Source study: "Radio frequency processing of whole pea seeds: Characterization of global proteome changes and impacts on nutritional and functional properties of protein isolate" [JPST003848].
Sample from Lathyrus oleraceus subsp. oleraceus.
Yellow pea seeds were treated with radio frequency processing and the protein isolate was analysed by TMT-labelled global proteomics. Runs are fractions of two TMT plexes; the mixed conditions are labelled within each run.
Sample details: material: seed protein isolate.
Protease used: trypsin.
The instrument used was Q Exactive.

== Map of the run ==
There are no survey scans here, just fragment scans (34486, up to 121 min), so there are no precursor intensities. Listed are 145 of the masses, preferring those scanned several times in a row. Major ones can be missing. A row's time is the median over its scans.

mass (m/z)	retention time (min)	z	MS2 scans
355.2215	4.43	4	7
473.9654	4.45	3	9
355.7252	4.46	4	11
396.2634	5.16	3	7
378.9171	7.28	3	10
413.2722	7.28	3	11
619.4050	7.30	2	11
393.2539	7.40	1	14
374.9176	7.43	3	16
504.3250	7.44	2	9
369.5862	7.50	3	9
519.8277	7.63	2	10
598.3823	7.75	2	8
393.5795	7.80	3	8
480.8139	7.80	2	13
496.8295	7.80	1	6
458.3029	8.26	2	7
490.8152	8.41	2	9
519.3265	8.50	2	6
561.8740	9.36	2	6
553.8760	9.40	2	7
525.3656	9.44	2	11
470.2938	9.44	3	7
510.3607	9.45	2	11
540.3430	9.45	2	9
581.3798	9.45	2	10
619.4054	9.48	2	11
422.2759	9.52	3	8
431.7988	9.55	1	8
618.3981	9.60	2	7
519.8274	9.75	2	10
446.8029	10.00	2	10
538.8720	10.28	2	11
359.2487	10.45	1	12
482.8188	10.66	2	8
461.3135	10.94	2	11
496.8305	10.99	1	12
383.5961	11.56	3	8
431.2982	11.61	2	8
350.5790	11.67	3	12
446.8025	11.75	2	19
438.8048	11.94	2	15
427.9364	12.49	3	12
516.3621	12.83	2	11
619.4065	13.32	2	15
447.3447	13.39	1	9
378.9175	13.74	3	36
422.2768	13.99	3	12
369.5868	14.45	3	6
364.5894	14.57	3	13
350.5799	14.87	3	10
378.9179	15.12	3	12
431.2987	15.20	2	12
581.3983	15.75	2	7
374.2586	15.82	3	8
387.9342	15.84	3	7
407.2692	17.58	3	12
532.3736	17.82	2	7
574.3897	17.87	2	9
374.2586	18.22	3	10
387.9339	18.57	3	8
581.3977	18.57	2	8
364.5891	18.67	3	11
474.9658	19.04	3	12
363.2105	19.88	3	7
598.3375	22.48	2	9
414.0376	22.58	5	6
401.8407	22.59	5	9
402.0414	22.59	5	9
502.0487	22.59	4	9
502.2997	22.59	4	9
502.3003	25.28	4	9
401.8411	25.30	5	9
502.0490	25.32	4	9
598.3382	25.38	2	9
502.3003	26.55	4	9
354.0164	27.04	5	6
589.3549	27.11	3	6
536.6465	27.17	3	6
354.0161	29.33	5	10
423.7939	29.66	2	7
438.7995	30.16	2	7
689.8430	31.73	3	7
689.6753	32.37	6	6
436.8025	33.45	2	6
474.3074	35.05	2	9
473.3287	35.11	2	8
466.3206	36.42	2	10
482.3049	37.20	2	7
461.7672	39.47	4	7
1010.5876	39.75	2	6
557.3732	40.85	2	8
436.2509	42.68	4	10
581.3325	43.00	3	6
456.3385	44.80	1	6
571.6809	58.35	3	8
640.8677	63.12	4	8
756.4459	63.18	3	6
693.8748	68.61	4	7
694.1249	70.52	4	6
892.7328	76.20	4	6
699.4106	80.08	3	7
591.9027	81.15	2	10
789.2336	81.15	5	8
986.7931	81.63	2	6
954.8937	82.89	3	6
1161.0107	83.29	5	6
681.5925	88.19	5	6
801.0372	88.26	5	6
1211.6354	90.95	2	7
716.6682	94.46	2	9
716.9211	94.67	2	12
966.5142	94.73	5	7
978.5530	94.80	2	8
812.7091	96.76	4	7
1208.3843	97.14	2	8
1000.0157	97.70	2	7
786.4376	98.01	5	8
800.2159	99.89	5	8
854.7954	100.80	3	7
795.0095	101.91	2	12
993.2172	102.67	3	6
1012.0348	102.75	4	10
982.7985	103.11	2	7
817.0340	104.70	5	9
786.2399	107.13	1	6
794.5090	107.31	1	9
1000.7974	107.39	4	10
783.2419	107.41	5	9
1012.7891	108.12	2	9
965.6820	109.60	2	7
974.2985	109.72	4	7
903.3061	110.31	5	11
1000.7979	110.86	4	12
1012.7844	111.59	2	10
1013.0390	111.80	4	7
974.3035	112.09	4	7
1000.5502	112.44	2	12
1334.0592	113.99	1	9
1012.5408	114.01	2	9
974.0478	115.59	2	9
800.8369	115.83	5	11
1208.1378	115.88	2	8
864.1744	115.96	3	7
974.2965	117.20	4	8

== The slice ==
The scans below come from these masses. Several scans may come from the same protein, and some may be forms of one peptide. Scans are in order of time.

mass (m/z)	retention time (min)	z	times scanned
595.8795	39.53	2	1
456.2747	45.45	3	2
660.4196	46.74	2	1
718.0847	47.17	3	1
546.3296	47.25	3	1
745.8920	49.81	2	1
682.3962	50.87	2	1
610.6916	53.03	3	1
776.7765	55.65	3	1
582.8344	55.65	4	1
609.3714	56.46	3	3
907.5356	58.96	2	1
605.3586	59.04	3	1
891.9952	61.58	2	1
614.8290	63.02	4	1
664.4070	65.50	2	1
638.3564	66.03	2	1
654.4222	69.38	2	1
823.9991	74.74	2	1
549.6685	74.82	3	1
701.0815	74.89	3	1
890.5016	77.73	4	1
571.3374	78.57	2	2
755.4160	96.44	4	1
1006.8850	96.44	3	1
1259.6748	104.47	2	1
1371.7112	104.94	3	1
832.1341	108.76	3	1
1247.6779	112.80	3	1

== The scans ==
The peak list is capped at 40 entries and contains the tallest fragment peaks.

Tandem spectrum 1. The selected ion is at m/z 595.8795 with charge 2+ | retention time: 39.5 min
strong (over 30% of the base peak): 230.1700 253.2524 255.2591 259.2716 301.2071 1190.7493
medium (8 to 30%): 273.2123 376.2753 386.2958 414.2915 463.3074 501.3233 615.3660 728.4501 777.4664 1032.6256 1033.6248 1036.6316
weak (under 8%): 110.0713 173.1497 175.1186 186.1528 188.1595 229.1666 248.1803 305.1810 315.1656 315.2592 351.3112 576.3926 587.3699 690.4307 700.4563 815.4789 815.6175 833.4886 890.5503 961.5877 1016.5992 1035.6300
Shortlist:
#1 [+229.1629]-AISNLSK[+229.1629] [very strong]
Protein: Uncharacterized protein (KIW84_050534, A0A9D5ACI6)
Fragment matches: 230.1700 = intact tag, 1190.7493 = precursor, 301.2071 = b1, 615.3660 = b4, 463.3074 = y2, 273.2123 = a1, 414.2915 = b2, 777.4664 = y5, 376.2753 = y1, 728.4501 = b5, 501.3233 = b3, 386.2958 = a2, 890.5503 = y6, 690.4307 = y4, 576.3926 = y3, 587.3699 = precursor-NH3^2+, 700.4563 = a5, 815.4789 = b6, 315.1656 = int(ISN)

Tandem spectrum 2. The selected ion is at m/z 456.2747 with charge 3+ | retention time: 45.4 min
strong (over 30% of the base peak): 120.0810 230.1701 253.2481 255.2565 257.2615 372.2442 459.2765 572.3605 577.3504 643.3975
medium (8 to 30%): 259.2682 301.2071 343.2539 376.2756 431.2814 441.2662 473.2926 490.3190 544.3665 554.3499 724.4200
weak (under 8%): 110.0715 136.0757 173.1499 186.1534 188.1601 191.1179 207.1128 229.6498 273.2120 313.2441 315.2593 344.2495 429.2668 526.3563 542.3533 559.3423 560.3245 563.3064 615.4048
Shortlist:
#1 [+229.1629]-AASIAFSNK[+229.1629] [very strong]
Protein: ATP-dependent (S)-NAD(P)H-hydrate dehydratase (KIW84_014939, A0A9D5H090)
Fragment matches: 120.0810 = immonium F, 459.2765 = b3, 230.1701 = intact tag, 572.3605 = b4, 643.3975 = b5, 577.3504 = y3, 372.2442 = b2, 376.2756 = y1, 490.3190 = y2, 544.3665 = a4, 441.2662 = b3-H2O, 301.2071 = b1, 554.3499 = b4-H2O, 431.2814 = a3, 724.4200 = y4, 473.2926 = y2-NH3, 273.2120 = a1, 560.3245 = y3-NH3, 615.4048 = a5, 344.2495 = a2, 559.3423 = y3-H2O

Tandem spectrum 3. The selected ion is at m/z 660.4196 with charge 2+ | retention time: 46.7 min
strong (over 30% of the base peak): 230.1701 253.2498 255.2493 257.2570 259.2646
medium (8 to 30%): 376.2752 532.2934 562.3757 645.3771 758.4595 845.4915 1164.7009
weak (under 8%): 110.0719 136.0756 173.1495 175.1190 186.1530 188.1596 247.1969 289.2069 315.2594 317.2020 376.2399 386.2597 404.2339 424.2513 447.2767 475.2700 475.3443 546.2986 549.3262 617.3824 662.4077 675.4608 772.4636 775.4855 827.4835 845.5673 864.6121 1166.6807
Shortlist:
#1 [+229.1629]-SSAGLISVK[+229.1629] [very strong]
Protein: SUI1 domain-containing protein (KIW84_076237, A0A9D4VVZ4)
Fragment matches: 230.1701 = intact tag, 645.3771 = b5, 376.2752 = y1, 532.2934 = b4, 562.3757 = y3, 758.4595 = b6, 845.4915 = b7, 617.3824 = a5, 317.2020 = b1, 675.4608 = y4, 475.3443 = y2, 404.2339 = b2, 845.5673 = y6, 447.2767 = a3, 376.2399 = a2, 289.2069 = a1, 827.4835 = b7-H2O, 475.2700 = b3, 386.2597 = y5-NH3^2+

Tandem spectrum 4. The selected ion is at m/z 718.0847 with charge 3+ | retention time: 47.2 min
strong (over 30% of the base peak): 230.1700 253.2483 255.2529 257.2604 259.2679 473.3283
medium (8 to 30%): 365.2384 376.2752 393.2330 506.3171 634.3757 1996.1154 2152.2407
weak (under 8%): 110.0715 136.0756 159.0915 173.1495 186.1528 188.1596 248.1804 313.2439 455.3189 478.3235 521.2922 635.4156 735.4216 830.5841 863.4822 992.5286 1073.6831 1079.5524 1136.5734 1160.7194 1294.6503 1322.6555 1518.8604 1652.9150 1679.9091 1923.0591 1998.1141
Shortlist:
#1 [+229.1629]-YLQTQESGWK[+229.1629]PK[+229.1629] [very strong]
Protein: Calnexin homolog (O82709)
Fragment matches: 230.1700 = intact tag, 473.3283 = y2, 393.2330 = b1, 2152.2407 = precursor, 634.3757 = b3, 506.3171 = b2, 365.2384 = a1, 376.2752 = y1, 1679.9091 = b10, 1160.7194 = y6, 992.5286 = b6, 735.4216 = b4, 863.4822 = b5, 478.3235 = a2, 1136.5734 = b8, 1322.6555 = b9, 1073.6831 = y5, 1079.5524 = b7, 830.5841 = y3, 159.0915 = immonium W, 1518.8604 = y9, 136.0756 = immonium Y, 455.3189 = y2-H2O

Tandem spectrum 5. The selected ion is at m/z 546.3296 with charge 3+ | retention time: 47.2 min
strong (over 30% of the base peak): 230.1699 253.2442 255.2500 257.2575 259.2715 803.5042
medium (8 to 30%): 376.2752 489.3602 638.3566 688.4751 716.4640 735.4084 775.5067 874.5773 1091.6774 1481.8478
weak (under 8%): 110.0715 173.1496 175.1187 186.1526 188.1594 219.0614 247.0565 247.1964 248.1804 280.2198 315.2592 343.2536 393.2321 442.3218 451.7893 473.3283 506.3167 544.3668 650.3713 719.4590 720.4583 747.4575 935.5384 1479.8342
Shortlist:
#1 [+229.1629]-K[+229.1629]ESVPC[+45.9877]IK[+229.1629] [strong]
Protein: NECAP PHear domain-containing protein (KIW84_057605, A0A9D5AMU7)
Fragment matches: 230.1699 = intact tag, 803.5042 = b3, 376.2752 = y1, 775.5067 = a3, 735.4084 = y4, 716.4640 = b2, 638.3566 = y3, 688.4751 = a2, 489.3602 = y2, 451.7893 = b4^2+

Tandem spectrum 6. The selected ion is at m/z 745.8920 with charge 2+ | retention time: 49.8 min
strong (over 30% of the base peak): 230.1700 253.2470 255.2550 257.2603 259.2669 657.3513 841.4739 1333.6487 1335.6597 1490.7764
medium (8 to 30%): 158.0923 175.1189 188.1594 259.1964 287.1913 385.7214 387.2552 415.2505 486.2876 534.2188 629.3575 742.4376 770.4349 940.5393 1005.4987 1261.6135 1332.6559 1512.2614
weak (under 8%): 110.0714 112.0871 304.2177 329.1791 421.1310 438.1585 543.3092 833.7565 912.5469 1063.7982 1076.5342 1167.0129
Shortlist:
#1 [+229.1629]-GQAGNIAVIGGC[+45.9877]R [strong]
Protein: ATP-dependent (S)-NAD(P)H-hydrate dehydratase (KIW84_014939, A0A9D5H090)
Fragment matches: 1490.7764 = precursor, 230.1700 = intact tag, 657.3513 = b5, 841.4739 = b7, 940.5393 = b8, 770.4349 = b6, 415.2505 = b2, 287.1913 = b1, 175.1189 = y1, 486.2876 = b3, 387.2552 = a2, 629.3575 = a5, 1005.4987 = y10, 742.4376 = a6, 158.0923 = y1-NH3, 534.2188 = y5-NH3, 259.1964 = a1, 438.1585 = y4, 543.3092 = b4, 421.1310 = y4-NH3, 112.0871 = immonium R-NH3, 1076.5342 = y11, 912.5469 = a8

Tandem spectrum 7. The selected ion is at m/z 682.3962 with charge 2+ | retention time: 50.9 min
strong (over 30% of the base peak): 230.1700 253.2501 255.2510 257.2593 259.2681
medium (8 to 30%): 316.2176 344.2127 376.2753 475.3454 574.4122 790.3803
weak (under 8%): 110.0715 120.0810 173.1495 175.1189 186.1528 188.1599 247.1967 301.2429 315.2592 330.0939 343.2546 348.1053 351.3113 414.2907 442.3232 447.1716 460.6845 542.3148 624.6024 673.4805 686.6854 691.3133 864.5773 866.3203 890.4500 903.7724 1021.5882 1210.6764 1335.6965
Shortlist:
#1 [+229.1629]-NPTC[+45.9877]VVVK[+229.1629] [strong]
Protein: MGS-like domain-containing protein (KIW84_056180, A0A9D5AKZ2)
Fragment matches: 230.1700 = intact tag, 344.2127 = b1, 376.2753 = y1, 316.2176 = a1, 475.3454 = y2, 790.3803 = b5, 574.4122 = y3, 691.3133 = b4, 542.3148 = b3, 673.4805 = y4

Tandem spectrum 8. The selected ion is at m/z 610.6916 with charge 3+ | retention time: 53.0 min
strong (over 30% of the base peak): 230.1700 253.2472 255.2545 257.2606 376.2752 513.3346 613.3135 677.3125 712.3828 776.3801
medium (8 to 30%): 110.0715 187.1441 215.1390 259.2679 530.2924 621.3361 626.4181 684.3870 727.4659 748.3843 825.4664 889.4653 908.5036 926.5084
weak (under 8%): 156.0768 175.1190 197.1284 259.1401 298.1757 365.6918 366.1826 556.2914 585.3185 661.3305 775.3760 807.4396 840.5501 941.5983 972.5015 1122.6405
Shortlist:
#1 [+229.1629]-M[+15.9949]ENGVLTLTLHK[+229.1629] [very strong]
Protein: 22.7 kDa class IV heat shock protein (HSP22.7, P19244)
Fragment matches: 513.3346 = y2, 376.2752 = y1, 230.1700 = intact tag, 613.3135 = b4-CH4SO, 776.3801 = b5, 677.3125 = b4, 712.3828 = b5-CH4SO, 110.0715 = immonium H, 825.4664 = b6-CH4SO, 626.4181 = y3, 727.4659 = y4, 187.1441 = int(LT-CO), 748.3843 = a5, 889.4653 = b6, 215.1390 = int(LT), 926.5084 = b7-CH4SO, 840.5501 = y5, 972.5015 = b7-H2O, 197.1284 = int(LT-H2O), 556.2914 = b3-CH4SO, 941.5983 = y6

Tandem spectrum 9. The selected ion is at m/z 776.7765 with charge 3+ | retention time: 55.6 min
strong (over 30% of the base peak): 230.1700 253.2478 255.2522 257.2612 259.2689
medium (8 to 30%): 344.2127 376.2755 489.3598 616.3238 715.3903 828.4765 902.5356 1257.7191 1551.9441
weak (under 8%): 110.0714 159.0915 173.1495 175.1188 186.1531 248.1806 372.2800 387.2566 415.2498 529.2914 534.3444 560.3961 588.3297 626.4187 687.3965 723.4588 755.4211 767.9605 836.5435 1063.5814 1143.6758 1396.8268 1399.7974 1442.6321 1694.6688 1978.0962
Shortlist:
#1 [+229.1629]-K[+229.1629]AEDLAGNMWQHLK[+229.1629] [strong]
Protein: Cleavage polyadenylation factor subunit fip1 (KIW84_051560, A0A9D4WMP9)
Fragment matches: 230.1700 = intact tag, 376.2755 = y1, 902.5356 = b4, 1257.7191 = b8, 489.3598 = y2, 110.0714 = immonium H, 626.4187 = y3, 1143.6758 = b7, 159.0915 = immonium W

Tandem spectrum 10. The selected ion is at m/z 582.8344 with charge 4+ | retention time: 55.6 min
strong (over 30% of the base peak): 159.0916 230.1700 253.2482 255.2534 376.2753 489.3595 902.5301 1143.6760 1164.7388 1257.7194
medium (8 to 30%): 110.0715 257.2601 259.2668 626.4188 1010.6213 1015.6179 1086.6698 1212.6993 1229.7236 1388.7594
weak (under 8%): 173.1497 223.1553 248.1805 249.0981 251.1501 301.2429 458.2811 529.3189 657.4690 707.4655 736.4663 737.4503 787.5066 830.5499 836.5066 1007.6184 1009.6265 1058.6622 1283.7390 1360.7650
Same neutral mass as scan 9, at another charge and at about the same time. The peaks in common include that scan's b4, b7, b8, y1, y2 and y3.
Shortlist:
#1 [+229.1629]-K[+229.1629]AEDLAGNMWQHLK[+229.1629] [very strong]
Protein: Cleavage polyadenylation factor subunit fip1 (KIW84_051560, A0A9D4WMP9)
Fragment matches: 1257.7194 = b8, 902.5301 = b4, 1143.6760 = b7, 159.0916 = immonium W, 376.2753 = y1, 489.3595 = y2, 230.1700 = intact tag, 1229.7236 = a8, 110.0715 = immonium H, 1015.6179 = b5, 626.4188 = y3, 1388.7594 = b9, 737.4503 = y4-NH3, 787.5066 = b3, 1360.7650 = a9, 736.4663 = y4-H2O, 251.1501 = int(HL), 223.1553 = int(HL-CO)

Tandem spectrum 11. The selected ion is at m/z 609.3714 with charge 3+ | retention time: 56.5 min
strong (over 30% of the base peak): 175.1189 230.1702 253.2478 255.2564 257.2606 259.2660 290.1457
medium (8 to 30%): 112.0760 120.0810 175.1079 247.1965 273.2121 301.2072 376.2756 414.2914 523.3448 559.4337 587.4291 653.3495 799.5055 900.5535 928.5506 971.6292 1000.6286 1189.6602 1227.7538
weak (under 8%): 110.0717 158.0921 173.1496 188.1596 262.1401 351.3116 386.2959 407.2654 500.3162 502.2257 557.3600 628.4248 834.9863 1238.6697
Shortlist:
#1 [+229.1629]-K[+229.1629]PDEFNIFK[+229.1629] via the M+1 peak [moderate]
Protein: Calcium-transporting ATPase (KIW84_013955, A0A9D5GYH7), if the peptide is right
Fragment matches: 230.1702 = intact tag, 799.5055 = b3, 120.0810 = immonium F, 900.5535 = a4, 1189.6602 = b6, 559.4337 = a1, 928.5506 = b4, 376.2756 = y1, 587.4291 = b1, 523.3448 = y2, 1238.6697 = y8

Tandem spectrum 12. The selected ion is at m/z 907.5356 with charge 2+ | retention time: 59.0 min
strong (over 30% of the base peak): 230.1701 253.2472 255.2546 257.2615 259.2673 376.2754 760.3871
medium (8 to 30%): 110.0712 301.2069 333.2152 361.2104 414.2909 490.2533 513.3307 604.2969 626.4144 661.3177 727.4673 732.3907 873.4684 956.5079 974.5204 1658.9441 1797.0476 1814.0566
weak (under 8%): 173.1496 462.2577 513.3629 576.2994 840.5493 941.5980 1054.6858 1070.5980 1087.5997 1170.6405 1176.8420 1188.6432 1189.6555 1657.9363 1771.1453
Relative to scan 8, this peptide measures about 16.00 Da lighter. The peaks in common include scan 8's y1, y2, y3, y4, y5 and y6. Moved by the same mass: scan 8's b4 to 661.3177, b5 to 760.3871, b6 to 873.4684.
Shortlist:
#1 [+229.1629]-MENGVLTLTLHK[+229.1629] [very strong]
Protein: 22.7 kDa class IV heat shock protein (HSP22.7, P19244)
Fragment matches: 230.1701 = intact tag, 376.2754 = y1, 760.3871 = b5, 513.3307 = y2, 661.3177 = b4, 732.3907 = a5, 873.4684 = b6, 490.2533 = b2, 974.5204 = b7, 727.4673 = y4, 361.2104 = b1, 110.0712 = immonium H, 1814.0566 = precursor, 604.2969 = b3, 333.2152 = a1, 956.5079 = b7-H2O, 626.4144 = y3, 840.5493 = y5, 1087.5997 = b8, 462.2577 = a2, 1170.6405 = b9-H2O, 941.5980 = y6, 576.2994 = a3, 1054.6858 = y7, 1188.6432 = b9

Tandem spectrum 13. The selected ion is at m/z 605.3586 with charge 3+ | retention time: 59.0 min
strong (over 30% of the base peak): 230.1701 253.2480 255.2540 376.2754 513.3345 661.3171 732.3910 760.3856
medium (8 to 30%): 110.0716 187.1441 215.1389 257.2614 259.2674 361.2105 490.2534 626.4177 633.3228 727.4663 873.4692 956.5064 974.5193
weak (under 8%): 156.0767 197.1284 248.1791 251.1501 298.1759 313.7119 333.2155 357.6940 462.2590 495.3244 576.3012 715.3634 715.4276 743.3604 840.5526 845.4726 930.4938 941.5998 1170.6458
The same neutral mass as scan 12, in a different charge state and at about the same time. The peaks in common include scan 12's b6, b7, y1, y2, y3, y4, y5 and y6.
Shortlist:
#1 [+229.1629]-MENGVLTLTLHK[+229.1629] [very strong]
Protein: 22.7 kDa class IV heat shock protein (HSP22.7, P19244)
Fragment matches: 661.3171 = b4, 513.3345 = y2, 760.3856 = b5, 376.2754 = y1, 230.1701 = intact tag, 732.3910 = a5, 873.4692 = b6, 110.0716 = immonium H, 727.4663 = y4, 956.5064 = b7-H2O, 974.5193 = b7, 490.2534 = b2, 187.1441 = int(LT-CO), 626.4177 = y3, 361.2105 = b1, 215.1389 = int(LT), 633.3228 = a4, 197.1284 = int(LT-H2O), 333.2155 = a1, 840.5526 = y5, 941.5998 = y6, 743.3604 = b5-NH3, 462.2590 = a2, 1170.6458 = b9-H2O, 251.1501 = int(LH), 576.3012 = a3, 495.3244 = y2-H2O, 313.7119 = y3^2+, 845.4726 = a6

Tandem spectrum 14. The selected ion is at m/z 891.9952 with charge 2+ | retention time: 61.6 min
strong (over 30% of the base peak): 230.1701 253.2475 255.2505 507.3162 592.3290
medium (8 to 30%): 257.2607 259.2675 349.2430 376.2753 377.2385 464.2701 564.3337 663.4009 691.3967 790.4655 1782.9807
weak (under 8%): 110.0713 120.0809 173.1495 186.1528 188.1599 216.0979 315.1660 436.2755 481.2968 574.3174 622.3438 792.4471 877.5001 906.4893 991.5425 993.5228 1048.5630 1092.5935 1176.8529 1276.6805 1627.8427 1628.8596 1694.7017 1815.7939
Shortlist:
#1 [+229.1629]-FSQVVSNGLDMK[+229.1629] [very strong]
Protein: Ribosomal 40S subunit protein S18A (KIW84_012655, A0A9D5GWX8)
Fragment matches: 230.1701 = intact tag, 592.3290 = b3, 507.3162 = y2, 691.3967 = b4, 377.2385 = b1, 1782.9807 = precursor, 376.2753 = y1, 464.2701 = b2, 663.4009 = a4, 564.3337 = a3, 790.4655 = b5, 349.2430 = a1, 993.5228 = y7, 792.4471 = y5, 622.3438 = y3, 574.3174 = b3-H2O, 436.2755 = a2, 1092.5935 = y8, 877.5001 = b6, 1276.6805 = b10, 906.4893 = y6, 120.0809 = immonium F, 991.5425 = b7, 1048.5630 = b8, 315.1660 = int(SQV)

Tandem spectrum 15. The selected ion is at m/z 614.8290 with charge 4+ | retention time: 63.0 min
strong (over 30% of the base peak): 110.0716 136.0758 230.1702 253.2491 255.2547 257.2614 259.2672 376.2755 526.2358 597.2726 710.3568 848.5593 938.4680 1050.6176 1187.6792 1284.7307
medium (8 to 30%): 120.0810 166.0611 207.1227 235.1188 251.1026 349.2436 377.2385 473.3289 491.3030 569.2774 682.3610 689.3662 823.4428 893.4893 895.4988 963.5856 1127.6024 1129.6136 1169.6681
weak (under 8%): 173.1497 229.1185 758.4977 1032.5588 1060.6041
Shortlist: unidentified

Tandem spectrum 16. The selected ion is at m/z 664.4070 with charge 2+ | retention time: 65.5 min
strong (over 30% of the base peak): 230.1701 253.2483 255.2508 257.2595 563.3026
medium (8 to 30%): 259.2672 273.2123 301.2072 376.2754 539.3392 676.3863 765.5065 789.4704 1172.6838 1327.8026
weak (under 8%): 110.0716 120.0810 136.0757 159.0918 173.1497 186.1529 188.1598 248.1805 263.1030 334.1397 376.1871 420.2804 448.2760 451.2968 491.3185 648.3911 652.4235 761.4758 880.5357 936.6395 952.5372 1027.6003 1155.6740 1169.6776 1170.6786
Shortlist:
#1 [+229.1629]-AFDLLYK[+229.1629] [very strong]
Protein: Calnexin homolog (O82709)
Fragment matches: 563.3026 = b3, 230.1701 = intact tag, 676.3863 = b4, 1327.8026 = precursor, 539.3392 = y2, 301.2072 = b1, 376.2754 = y1, 789.4704 = b5, 273.2123 = a1, 765.5065 = y4, 652.4235 = y3, 448.2760 = b2, 420.2804 = a2, 1027.6003 = y6, 120.0810 = immonium F, 136.0757 = immonium Y, 648.3911 = a4, 880.5357 = y5, 761.4758 = a5, 952.5372 = b6, 376.1871 = int(FDL)

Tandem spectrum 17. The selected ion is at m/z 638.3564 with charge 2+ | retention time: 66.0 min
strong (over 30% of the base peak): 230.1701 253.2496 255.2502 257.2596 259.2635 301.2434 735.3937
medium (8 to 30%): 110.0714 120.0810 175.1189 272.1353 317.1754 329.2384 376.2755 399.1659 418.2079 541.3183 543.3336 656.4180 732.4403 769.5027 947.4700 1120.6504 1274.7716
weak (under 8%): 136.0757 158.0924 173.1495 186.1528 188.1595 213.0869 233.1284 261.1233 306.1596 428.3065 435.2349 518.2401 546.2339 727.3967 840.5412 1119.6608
Shortlist:
#1 [+229.1629]-VPDWFLNR [very strong]
Protein: a variant or close relative of Ribosomal 40S subunit protein S18A (KIW84_012655, A0A9D5GWX8)
Fragment matches: 230.1701 = intact tag, 301.2434 = a1, 735.3937 = y5, 329.2384 = b1, 175.1189 = y1, 120.0810 = immonium F, 541.3183 = b3, 947.4700 = y7, 399.1659 = int(PDW), 272.1353 = y2-NH3, 546.2339 = int(PDWF), 158.0924 = y1-NH3, 727.3967 = b4
Probable second peptide in the scan: [+229.1629]-VVDLLAPYR (2+), giving 428.3065 = b2, 435.2349 = y3, 543.3336 = b3, 656.4180 = b4, 732.4403 = y6, 769.5027 = b5, 840.5412 = b6

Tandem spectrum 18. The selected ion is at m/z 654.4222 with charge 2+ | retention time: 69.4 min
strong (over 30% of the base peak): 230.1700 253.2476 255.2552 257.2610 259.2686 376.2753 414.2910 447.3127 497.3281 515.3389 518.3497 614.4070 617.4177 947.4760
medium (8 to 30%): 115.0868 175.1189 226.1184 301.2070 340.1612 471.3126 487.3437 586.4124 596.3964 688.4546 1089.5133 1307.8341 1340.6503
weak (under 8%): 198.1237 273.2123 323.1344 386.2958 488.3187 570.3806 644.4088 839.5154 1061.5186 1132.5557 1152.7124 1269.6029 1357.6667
Shortlist:
#1 [+229.1629]-ILSEFIK[+229.1629] [weak]
Protein: AP-1 complex subunit mu-2 (KIW84_023087, A0A9D4YC27), if the peptide is right
Fragment matches: 230.1700 = intact tag, 376.2753 = y1, 1307.8341 = precursor

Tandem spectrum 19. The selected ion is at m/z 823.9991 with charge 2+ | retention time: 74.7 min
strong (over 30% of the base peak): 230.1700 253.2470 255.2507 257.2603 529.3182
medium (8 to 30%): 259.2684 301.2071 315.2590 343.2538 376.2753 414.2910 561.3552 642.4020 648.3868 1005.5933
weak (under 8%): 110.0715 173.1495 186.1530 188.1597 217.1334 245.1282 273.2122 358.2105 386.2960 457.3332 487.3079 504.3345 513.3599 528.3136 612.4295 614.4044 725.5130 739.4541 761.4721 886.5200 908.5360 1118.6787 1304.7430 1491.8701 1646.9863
Shortlist:
#1 [+229.1629]-IADIPFLSGQK[+229.1629] [very strong]
Protein: a variant or close relative of Calnexin homolog (O82709)
Fragment matches: 529.3182 = b3, 230.1700 = intact tag, 1005.5933 = y7, 414.2910 = b2, 343.2538 = b1, 648.3868 = y4, 315.2590 = a1, 376.2753 = y1, 642.4020 = b4, 561.3552 = y3, 1646.9863 = precursor, 761.4721 = y5, 1118.6787 = y8, 245.1282 = int(PF), 386.2960 = a2, 217.1334 = int(PF-CO), 886.5200 = b6, 739.4541 = b5, 358.2105 = int(IPF), 504.3345 = y2, 614.4044 = a4, 908.5360 = y6, 487.3079 = y2-NH3, 1304.7430 = y10

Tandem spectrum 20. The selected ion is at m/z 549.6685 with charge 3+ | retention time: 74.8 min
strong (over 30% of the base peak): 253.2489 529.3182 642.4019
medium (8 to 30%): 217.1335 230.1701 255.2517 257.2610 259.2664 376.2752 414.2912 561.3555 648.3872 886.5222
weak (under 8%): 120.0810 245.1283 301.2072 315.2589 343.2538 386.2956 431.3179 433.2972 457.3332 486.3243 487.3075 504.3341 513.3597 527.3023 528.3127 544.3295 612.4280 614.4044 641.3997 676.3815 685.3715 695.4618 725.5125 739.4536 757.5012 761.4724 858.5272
Same neutral mass as scan 19, at another charge and at about the same time. Recurring here: scan 19's b4, b5, b6, y1, y2, y3, y4 and y5.
Shortlist:
#1 [+229.1629]-IADIPFLSGQK[+229.1629] [very strong]
Protein: a variant or close relative of Calnexin homolog (O82709)
Fragment matches: 529.3182 = b3, 642.4019 = b4, 230.1701 = intact tag, 648.3872 = y4, 376.2752 = y1, 561.3555 = y3, 414.2912 = b2, 886.5222 = b6, 217.1335 = int(PF-CO), 343.2538 = b1, 487.3075 = y2-NH3, 739.4536 = b5, 504.3341 = y2, 315.2589 = a1, 858.5272 = a6, 614.4044 = a4, 245.1283 = int(PF), 761.4724 = y5, 486.3243 = y2-H2O, 386.2956 = a2, 120.0810 = immonium F, 544.3295 = y3-NH3

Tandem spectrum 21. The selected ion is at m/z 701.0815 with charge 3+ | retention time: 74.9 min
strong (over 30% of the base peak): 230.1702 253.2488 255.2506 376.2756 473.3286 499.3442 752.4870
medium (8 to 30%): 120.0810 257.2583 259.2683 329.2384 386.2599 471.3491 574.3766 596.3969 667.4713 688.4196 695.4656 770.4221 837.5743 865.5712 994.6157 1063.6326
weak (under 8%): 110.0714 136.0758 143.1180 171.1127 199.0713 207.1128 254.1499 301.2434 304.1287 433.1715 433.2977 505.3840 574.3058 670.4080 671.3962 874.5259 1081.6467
Shortlist:
#1 [+229.1629]-GGETPVPLLTPYTLGK[+229.1629] [strong]
Protein: 12-oxophytodienoate reductase 1 (KIW84_060012, A0A9D4VYV4)
Fragment matches: 230.1702 = intact tag, 376.2756 = y1, 770.4221 = b6, 433.2977 = y2, 574.3058 = b4, 136.0758 = immonium Y
Probable second peptide in the scan: [+229.1629]-VGLPVGIESFSVNTPK[+229.1629] (3+), giving 386.2599 = b2, 473.3286 = y2, 499.3442 = b3, 574.3766 = y3, 596.3969 = b4, 688.4196 = y4, 695.4656 = b5, 752.4870 = b6, 865.5712 = b7, 994.6157 = b8, 1081.6467 = b9

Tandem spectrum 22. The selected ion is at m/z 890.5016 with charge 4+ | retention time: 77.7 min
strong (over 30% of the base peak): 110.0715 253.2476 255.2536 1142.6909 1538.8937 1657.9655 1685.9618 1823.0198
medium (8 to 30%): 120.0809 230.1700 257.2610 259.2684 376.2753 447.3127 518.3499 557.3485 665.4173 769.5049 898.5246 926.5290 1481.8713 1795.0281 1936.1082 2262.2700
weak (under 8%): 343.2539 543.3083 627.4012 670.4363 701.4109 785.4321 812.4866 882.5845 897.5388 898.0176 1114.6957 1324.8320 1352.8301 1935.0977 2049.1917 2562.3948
Shortlist:
#1 [+229.1629]-AAGNIEK[+229.1629]PLEGFHIIVDAGNGAGGFFAAK[+229.1629] [very strong]
Protein: phosphoglucomutase (alpha-D-glucose-1,6-bisphosphate-dependent) (KIW84_064953, A0A9D5A9R0)
Fragment matches: 1685.9618 = b12, 1823.0198 = b13, 1142.6909 = b7, 1657.9655 = a12, 1538.8937 = b11, 110.0715 = immonium H, 230.1700 = intact tag, 1795.0281 = a13, 518.3499 = y3, 1481.8713 = b10, 376.2753 = y1, 447.3127 = y2, 120.0809 = immonium F, 1936.1082 = b14, 665.4173 = y4, 926.5290 = y7, 543.3083 = b4, 1352.8301 = b9, 1324.8320 = a9, 812.4866 = y5, 785.4321 = b6, 2049.1917 = b15, 1114.6957 = a7, 2562.3948 = b21

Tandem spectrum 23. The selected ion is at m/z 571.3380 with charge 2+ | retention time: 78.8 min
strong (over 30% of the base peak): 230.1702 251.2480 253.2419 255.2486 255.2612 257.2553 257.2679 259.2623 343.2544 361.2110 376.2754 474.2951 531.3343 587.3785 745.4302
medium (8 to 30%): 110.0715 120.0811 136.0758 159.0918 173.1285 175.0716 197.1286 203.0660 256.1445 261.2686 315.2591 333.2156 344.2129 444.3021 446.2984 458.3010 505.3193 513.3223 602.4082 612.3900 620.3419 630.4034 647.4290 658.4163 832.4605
Shortlist: no peptide assigned

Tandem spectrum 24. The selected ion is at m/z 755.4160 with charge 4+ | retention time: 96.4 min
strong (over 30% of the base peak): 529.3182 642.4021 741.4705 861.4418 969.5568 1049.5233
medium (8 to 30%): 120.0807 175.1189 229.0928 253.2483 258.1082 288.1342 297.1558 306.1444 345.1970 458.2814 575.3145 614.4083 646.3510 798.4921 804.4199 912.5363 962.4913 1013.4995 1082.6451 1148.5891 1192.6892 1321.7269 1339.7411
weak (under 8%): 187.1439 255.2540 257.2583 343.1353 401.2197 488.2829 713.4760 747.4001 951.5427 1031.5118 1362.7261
Shortlist:
#1 [+229.1629]-DLALVGNGLQELGFTIVSTGGTASALER [very strong]
Protein: MGS-like domain-containing protein (KIW84_056180, A0A9D5AKZ2)
Fragment matches: 642.4021 = b4, 969.5568 = b8, 529.3182 = b3, 741.4705 = b5, 861.4418 = y9, 1049.5233 = y11, 458.2814 = b2, 175.1189 = y1, 798.4921 = b6, 1148.5891 = y12, 804.4199 = y8, 120.0807 = immonium F, 1321.7269 = b11-H2O, 646.3510 = y6, 575.3145 = y5, 345.1970 = b1, 962.4913 = y10, 1082.6451 = b9, 288.1342 = int(GFT-H2O), 258.1082 = int(QE), 614.4083 = a4, 912.5363 = b7, 1192.6892 = b10-H2O, 1339.7411 = b11, 229.0928 = int(GNG), 306.1444 = int(GFT), 747.4001 = y7, 1031.5118 = y11-H2O, 488.2829 = y4, 1362.7261 = y14, 951.5427 = b8-H2O, 713.4760 = a5

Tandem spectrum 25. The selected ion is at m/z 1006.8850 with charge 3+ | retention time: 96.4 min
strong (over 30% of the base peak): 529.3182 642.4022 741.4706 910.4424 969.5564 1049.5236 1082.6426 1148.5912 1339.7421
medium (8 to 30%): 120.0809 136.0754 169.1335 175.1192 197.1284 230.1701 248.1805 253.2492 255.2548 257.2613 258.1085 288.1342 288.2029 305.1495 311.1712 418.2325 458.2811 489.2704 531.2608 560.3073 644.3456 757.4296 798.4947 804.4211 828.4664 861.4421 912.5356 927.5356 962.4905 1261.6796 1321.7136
Same neutral mass as scan 24, in a different charge state and at about the same time. The peaks in common include that scan's b9, b11, y1, y8, y9, y10, y11 and y12.
Shortlist:
#1 [+229.1629]-DLALVGNGLQELGFTIVSTGGTASALER [very strong]
Protein: MGS-like domain-containing protein (KIW84_056180, A0A9D5AKZ2)
Fragment matches: 969.5564 = b8, 642.4022 = b4, 741.4706 = b5, 529.3182 = b3, 1339.7421 = b11, 1049.5236 = y11, 1148.5912 = y12, 1082.6426 = b9, 175.1192 = y1, 861.4421 = y9, 120.0809 = immonium F, 258.1085 = int(QE), 230.1701 = intact tag, 962.4905 = y10, 912.5356 = b7, 458.2811 = b2, 798.4947 = b6, 804.4211 = y8, 1261.6796 = y13

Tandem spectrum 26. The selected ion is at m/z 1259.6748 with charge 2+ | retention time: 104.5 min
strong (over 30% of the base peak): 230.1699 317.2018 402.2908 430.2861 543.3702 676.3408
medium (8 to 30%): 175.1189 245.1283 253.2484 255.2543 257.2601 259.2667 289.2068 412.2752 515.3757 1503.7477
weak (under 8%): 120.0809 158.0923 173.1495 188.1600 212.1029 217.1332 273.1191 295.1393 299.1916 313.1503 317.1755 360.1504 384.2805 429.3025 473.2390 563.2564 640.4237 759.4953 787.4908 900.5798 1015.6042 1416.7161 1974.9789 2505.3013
Shortlist:
#1 [+229.1629]-SLLPFIDSPNTLLSDLWSDR [very strong]
Protein: 22.7 kDa class IV heat shock protein (HSP22.7, P19244)
Fragment matches: 430.2861 = b2, 317.2018 = b1, 543.3702 = b3, 402.2908 = a2, 230.1699 = intact tag, 676.3408 = y5, 515.3757 = a3, 175.1189 = y1, 1503.7477 = y13, 289.2068 = a1, 412.2752 = b2-H2O, 245.1283 = int(PF), 787.4908 = b5, 217.1332 = int(PF-CO), 313.1503 = int(PNT), 1015.6042 = b7, 759.4953 = a5, 473.2390 = int(PFID), 563.2564 = y4, 1416.7161 = y12, 295.1393 = int(PNT-H2O), 212.1029 = int(PN), 640.4237 = b4, 158.0923 = y1-NH3, 900.5798 = b6, 360.1504 = y3-NH3, 120.0809 = immonium F, 273.1191 = y2-NH3

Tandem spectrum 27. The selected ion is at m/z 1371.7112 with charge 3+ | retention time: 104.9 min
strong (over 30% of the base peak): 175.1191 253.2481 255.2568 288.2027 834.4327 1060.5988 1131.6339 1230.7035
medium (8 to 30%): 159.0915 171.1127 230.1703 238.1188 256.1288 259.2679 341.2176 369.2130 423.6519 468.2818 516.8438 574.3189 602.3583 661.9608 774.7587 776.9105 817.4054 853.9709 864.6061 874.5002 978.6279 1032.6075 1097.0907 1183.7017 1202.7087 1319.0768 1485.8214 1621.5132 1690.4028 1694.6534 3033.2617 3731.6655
Shortlist: no peptide assigned

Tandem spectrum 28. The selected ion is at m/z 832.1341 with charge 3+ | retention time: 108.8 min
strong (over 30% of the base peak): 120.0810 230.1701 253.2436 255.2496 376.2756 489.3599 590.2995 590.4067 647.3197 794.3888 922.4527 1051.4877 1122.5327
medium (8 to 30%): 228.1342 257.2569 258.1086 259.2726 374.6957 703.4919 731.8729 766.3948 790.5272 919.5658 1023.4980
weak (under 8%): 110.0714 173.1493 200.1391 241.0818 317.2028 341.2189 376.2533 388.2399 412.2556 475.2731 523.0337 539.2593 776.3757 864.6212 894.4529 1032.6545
Shortlist:
#1 [+229.1629]-SASDGFQEAINLLESLTLK[+229.1629] [very strong]
Protein: Methyltransferase type 11 domain-containing protein (KIW84_070214, A0A9D4ZTC1)
Fragment matches: 794.3888 = b6, 1051.4877 = b8, 647.3197 = b5, 376.2756 = y1, 1122.5327 = b9, 922.4527 = b7, 590.4067 = y3, 489.3599 = y2, 120.0810 = immonium F, 590.2995 = b4, 230.1701 = intact tag, 790.5272 = y5, 258.1086 = int(QE), 228.1342 = int(IN), 1023.4980 = a8, 766.3948 = a6, 919.5658 = y6, 703.4919 = y4, 341.2189 = int(INL), 1032.6545 = y7, 388.2399 = b2, 200.1391 = int(IN-CO), 894.4529 = a7, 776.3757 = b6-H2O, 317.2028 = b1, 475.2731 = b3, 412.2556 = int(AINL)

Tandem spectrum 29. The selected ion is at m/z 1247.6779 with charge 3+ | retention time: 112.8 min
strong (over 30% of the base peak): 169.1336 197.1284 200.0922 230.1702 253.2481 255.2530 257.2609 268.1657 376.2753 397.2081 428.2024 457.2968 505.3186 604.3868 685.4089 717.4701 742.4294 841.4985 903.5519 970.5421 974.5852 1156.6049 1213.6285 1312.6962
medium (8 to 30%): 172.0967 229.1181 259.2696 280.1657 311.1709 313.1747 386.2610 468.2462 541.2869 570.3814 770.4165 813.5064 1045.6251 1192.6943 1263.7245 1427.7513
Shortlist:
#1 [+229.1629]-GVALDGVEGEGVNLTEPVAEAIGAAFAAWLVEK[+229.1629] [very strong]
Protein: phosphoglucomutase (alpha-D-glucose-1,6-bisphosphate-dependent) (KIW84_064953, A0A9D5A9R0)
Fragment matches: 685.4089 = b5, 604.3868 = y3, 505.3186 = y2, 230.1702 = intact tag, 376.2753 = y1, 970.5421 = b8, 841.4985 = b7, 1213.6285 = b11, 742.4294 = b6, 903.5519 = y5, 717.4701 = y4, 1156.6049 = b10, 169.1336 = int(PV-CO), 974.5852 = y6, 397.2081 = int(EPVA), 197.1284 = int(PV), 268.1657 = int(PVA), 1312.6962 = b12, 457.2968 = b3, 468.2462 = int(PVAEA), 813.5064 = a7, 1045.6251 = y7, 229.1181 = int(LD), 570.3814 = b4, 1192.6943 = y8, 386.2610 = b2, 1263.7245 = y9

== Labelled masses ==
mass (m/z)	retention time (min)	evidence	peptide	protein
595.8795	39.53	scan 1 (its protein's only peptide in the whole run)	[+229.1629]-AISNLSK[+229.1629]	Uncharacterized protein (A0A9D5ACI6) (rests on one peptide)
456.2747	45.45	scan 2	[+229.1629]-AASIAFSNK[+229.1629]	ATP-dependent (S)-NAD(P)H-hydrate dehydratase (A0A9D5H090)
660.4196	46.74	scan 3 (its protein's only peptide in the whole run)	[+229.1629]-SSAGLISVK[+229.1629]	SUI1 domain-containing protein (A0A9D4VVZ4) (rests on one peptide)
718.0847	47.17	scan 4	[+229.1629]-YLQTQESGWK[+229.1629]PK[+229.1629]	Calnexin homolog (O82709)
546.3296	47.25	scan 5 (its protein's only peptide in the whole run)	[+229.1629]-K[+229.1629]ESVPC[+45.9877]IK[+229.1629]	NECAP PHear domain-containing protein (A0A9D5AMU7) (rests on one peptide)
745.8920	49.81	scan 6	[+229.1629]-GQAGNIAVIGGC[+45.9877]R	ATP-dependent (S)-NAD(P)H-hydrate dehydratase (A0A9D5H090)
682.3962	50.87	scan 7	[+229.1629]-NPTC[+45.9877]VVVK[+229.1629]	MGS-like domain-containing protein (A0A9D5AKZ2)
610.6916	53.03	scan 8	[+229.1629]-M[+15.9949]ENGVLTLTLHK[+229.1629]	HSP22.7
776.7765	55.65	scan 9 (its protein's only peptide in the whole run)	[+229.1629]-K[+229.1629]AEDLAGNMWQHLK[+229.1629]	Cleavage polyadenylation factor subunit fip1 (A0A9D4WMP9) (rests on one peptide)
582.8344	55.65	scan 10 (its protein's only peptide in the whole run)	[+229.1629]-K[+229.1629]AEDLAGNMWQHLK[+229.1629]	Cleavage polyadenylation factor subunit fip1 (A0A9D4WMP9) (rests on one peptide)
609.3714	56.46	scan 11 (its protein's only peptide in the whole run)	[+229.1629]-K[+229.1629]PDEFNIFK[+229.1629] via the M+1 peak (uncertain)	Calcium-transporting ATPase (A0A9D5GYH7), if the peptide is right (rests on one peptide)
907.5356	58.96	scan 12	[+229.1629]-MENGVLTLTLHK[+229.1629]	HSP22.7
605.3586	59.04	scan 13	[+229.1629]-MENGVLTLTLHK[+229.1629]	HSP22.7
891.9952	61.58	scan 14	[+229.1629]-FSQVVSNGLDMK[+229.1629]	Ribosomal 40S subunit protein S18A (A0A9D5GWX8)
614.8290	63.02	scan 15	no label	-
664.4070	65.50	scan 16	[+229.1629]-AFDLLYK[+229.1629]	Calnexin homolog (O82709)
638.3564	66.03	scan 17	[+229.1629]-VPDWFLNR	a variant or close relative of Ribosomal 40S subunit protein S18A (A0A9D5GWX8)
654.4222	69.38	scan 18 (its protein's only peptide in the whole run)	[+229.1629]-ILSEFIK[+229.1629] (uncertain)	AP-1 complex subunit mu-2 (A0A9D4YC27), if the peptide is right (rests on one peptide)
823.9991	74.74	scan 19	[+229.1629]-IADIPFLSGQK[+229.1629]	a variant or close relative of Calnexin homolog (O82709)
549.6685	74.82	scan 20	[+229.1629]-IADIPFLSGQK[+229.1629]	a variant or close relative of Calnexin homolog (O82709)
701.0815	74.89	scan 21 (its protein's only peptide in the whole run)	[+229.1629]-GGETPVPLLTPYTLGK[+229.1629]	12-oxophytodienoate reductase 1 (A0A9D4VYV4) (rests on one peptide)
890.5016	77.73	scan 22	[+229.1629]-AAGNIEK[+229.1629]PLEGFHIIVDAGNGAGGFFAAK[+229.1629]	phosphoglucomutase (alpha-D-glucose-1,6-bisphosphate-dependent) (A0A9D5A9R0)
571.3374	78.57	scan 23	no label	-
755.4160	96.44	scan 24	[+229.1629]-DLALVGNGLQELGFTIVSTGGTASALER	MGS-like domain-containing protein (A0A9D5AKZ2)
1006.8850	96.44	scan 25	[+229.1629]-DLALVGNGLQELGFTIVSTGGTASALER	MGS-like domain-containing protein (A0A9D5AKZ2)
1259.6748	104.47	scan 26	[+229.1629]-SLLPFIDSPNTLLSDLWSDR	HSP22.7
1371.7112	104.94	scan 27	no label	-
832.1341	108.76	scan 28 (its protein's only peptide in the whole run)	[+229.1629]-SASDGFQEAINLLESLTLK[+229.1629]	Methyltransferase type 11 domain-containing protein (A0A9D4ZTC1) (rests on one peptide)
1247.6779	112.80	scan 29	[+229.1629]-GVALDGVEGEGVNLTEPVAEAIGAAFAAWLVEK[+229.1629]	phosphoglucomutase (alpha-D-glucose-1,6-bisphosphate-dependent) (A0A9D5A9R0)

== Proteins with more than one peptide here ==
- Scans 2 and 6: 2 peptides of ATP-dependent (S)-NAD(P)H-hydrate dehydratase (KIW84_014939, A0A9D5H090). These scans cover residues 78-90 and 340-348 of its 376 residues.
- Scans 4, 16, 19 and 20: 3 peptides of Calnexin homolog (O82709) or of its close relatives.
- Scans 7, 24 and 25: 2 peptides of MGS-like domain-containing protein (KIW84_056180, A0A9D5AKZ2). These scans cover residues 91-118 and 346-353 of its 602 residues.
- Scans 8, 12, 13 and 26: 2 peptides of 22.7 kDa class IV heat shock protein (HSP22.7, P19244). These scans cover residues 29-48 and 156-167 of its 197 residues.
- Scans 14 and 17: 2 peptides of Ribosomal 40S subunit protein S18A (KIW84_012655, A0A9D5GWX8) or of its close relatives.
- Scans 22 and 29: 2 peptides of phosphoglucomutase (alpha-D-glucose-1,6-bisphosphate-dependent) (KIW84_064953, A0A9D5A9R0). These scans cover residues 104-136 and 283-311 of its 618 residues.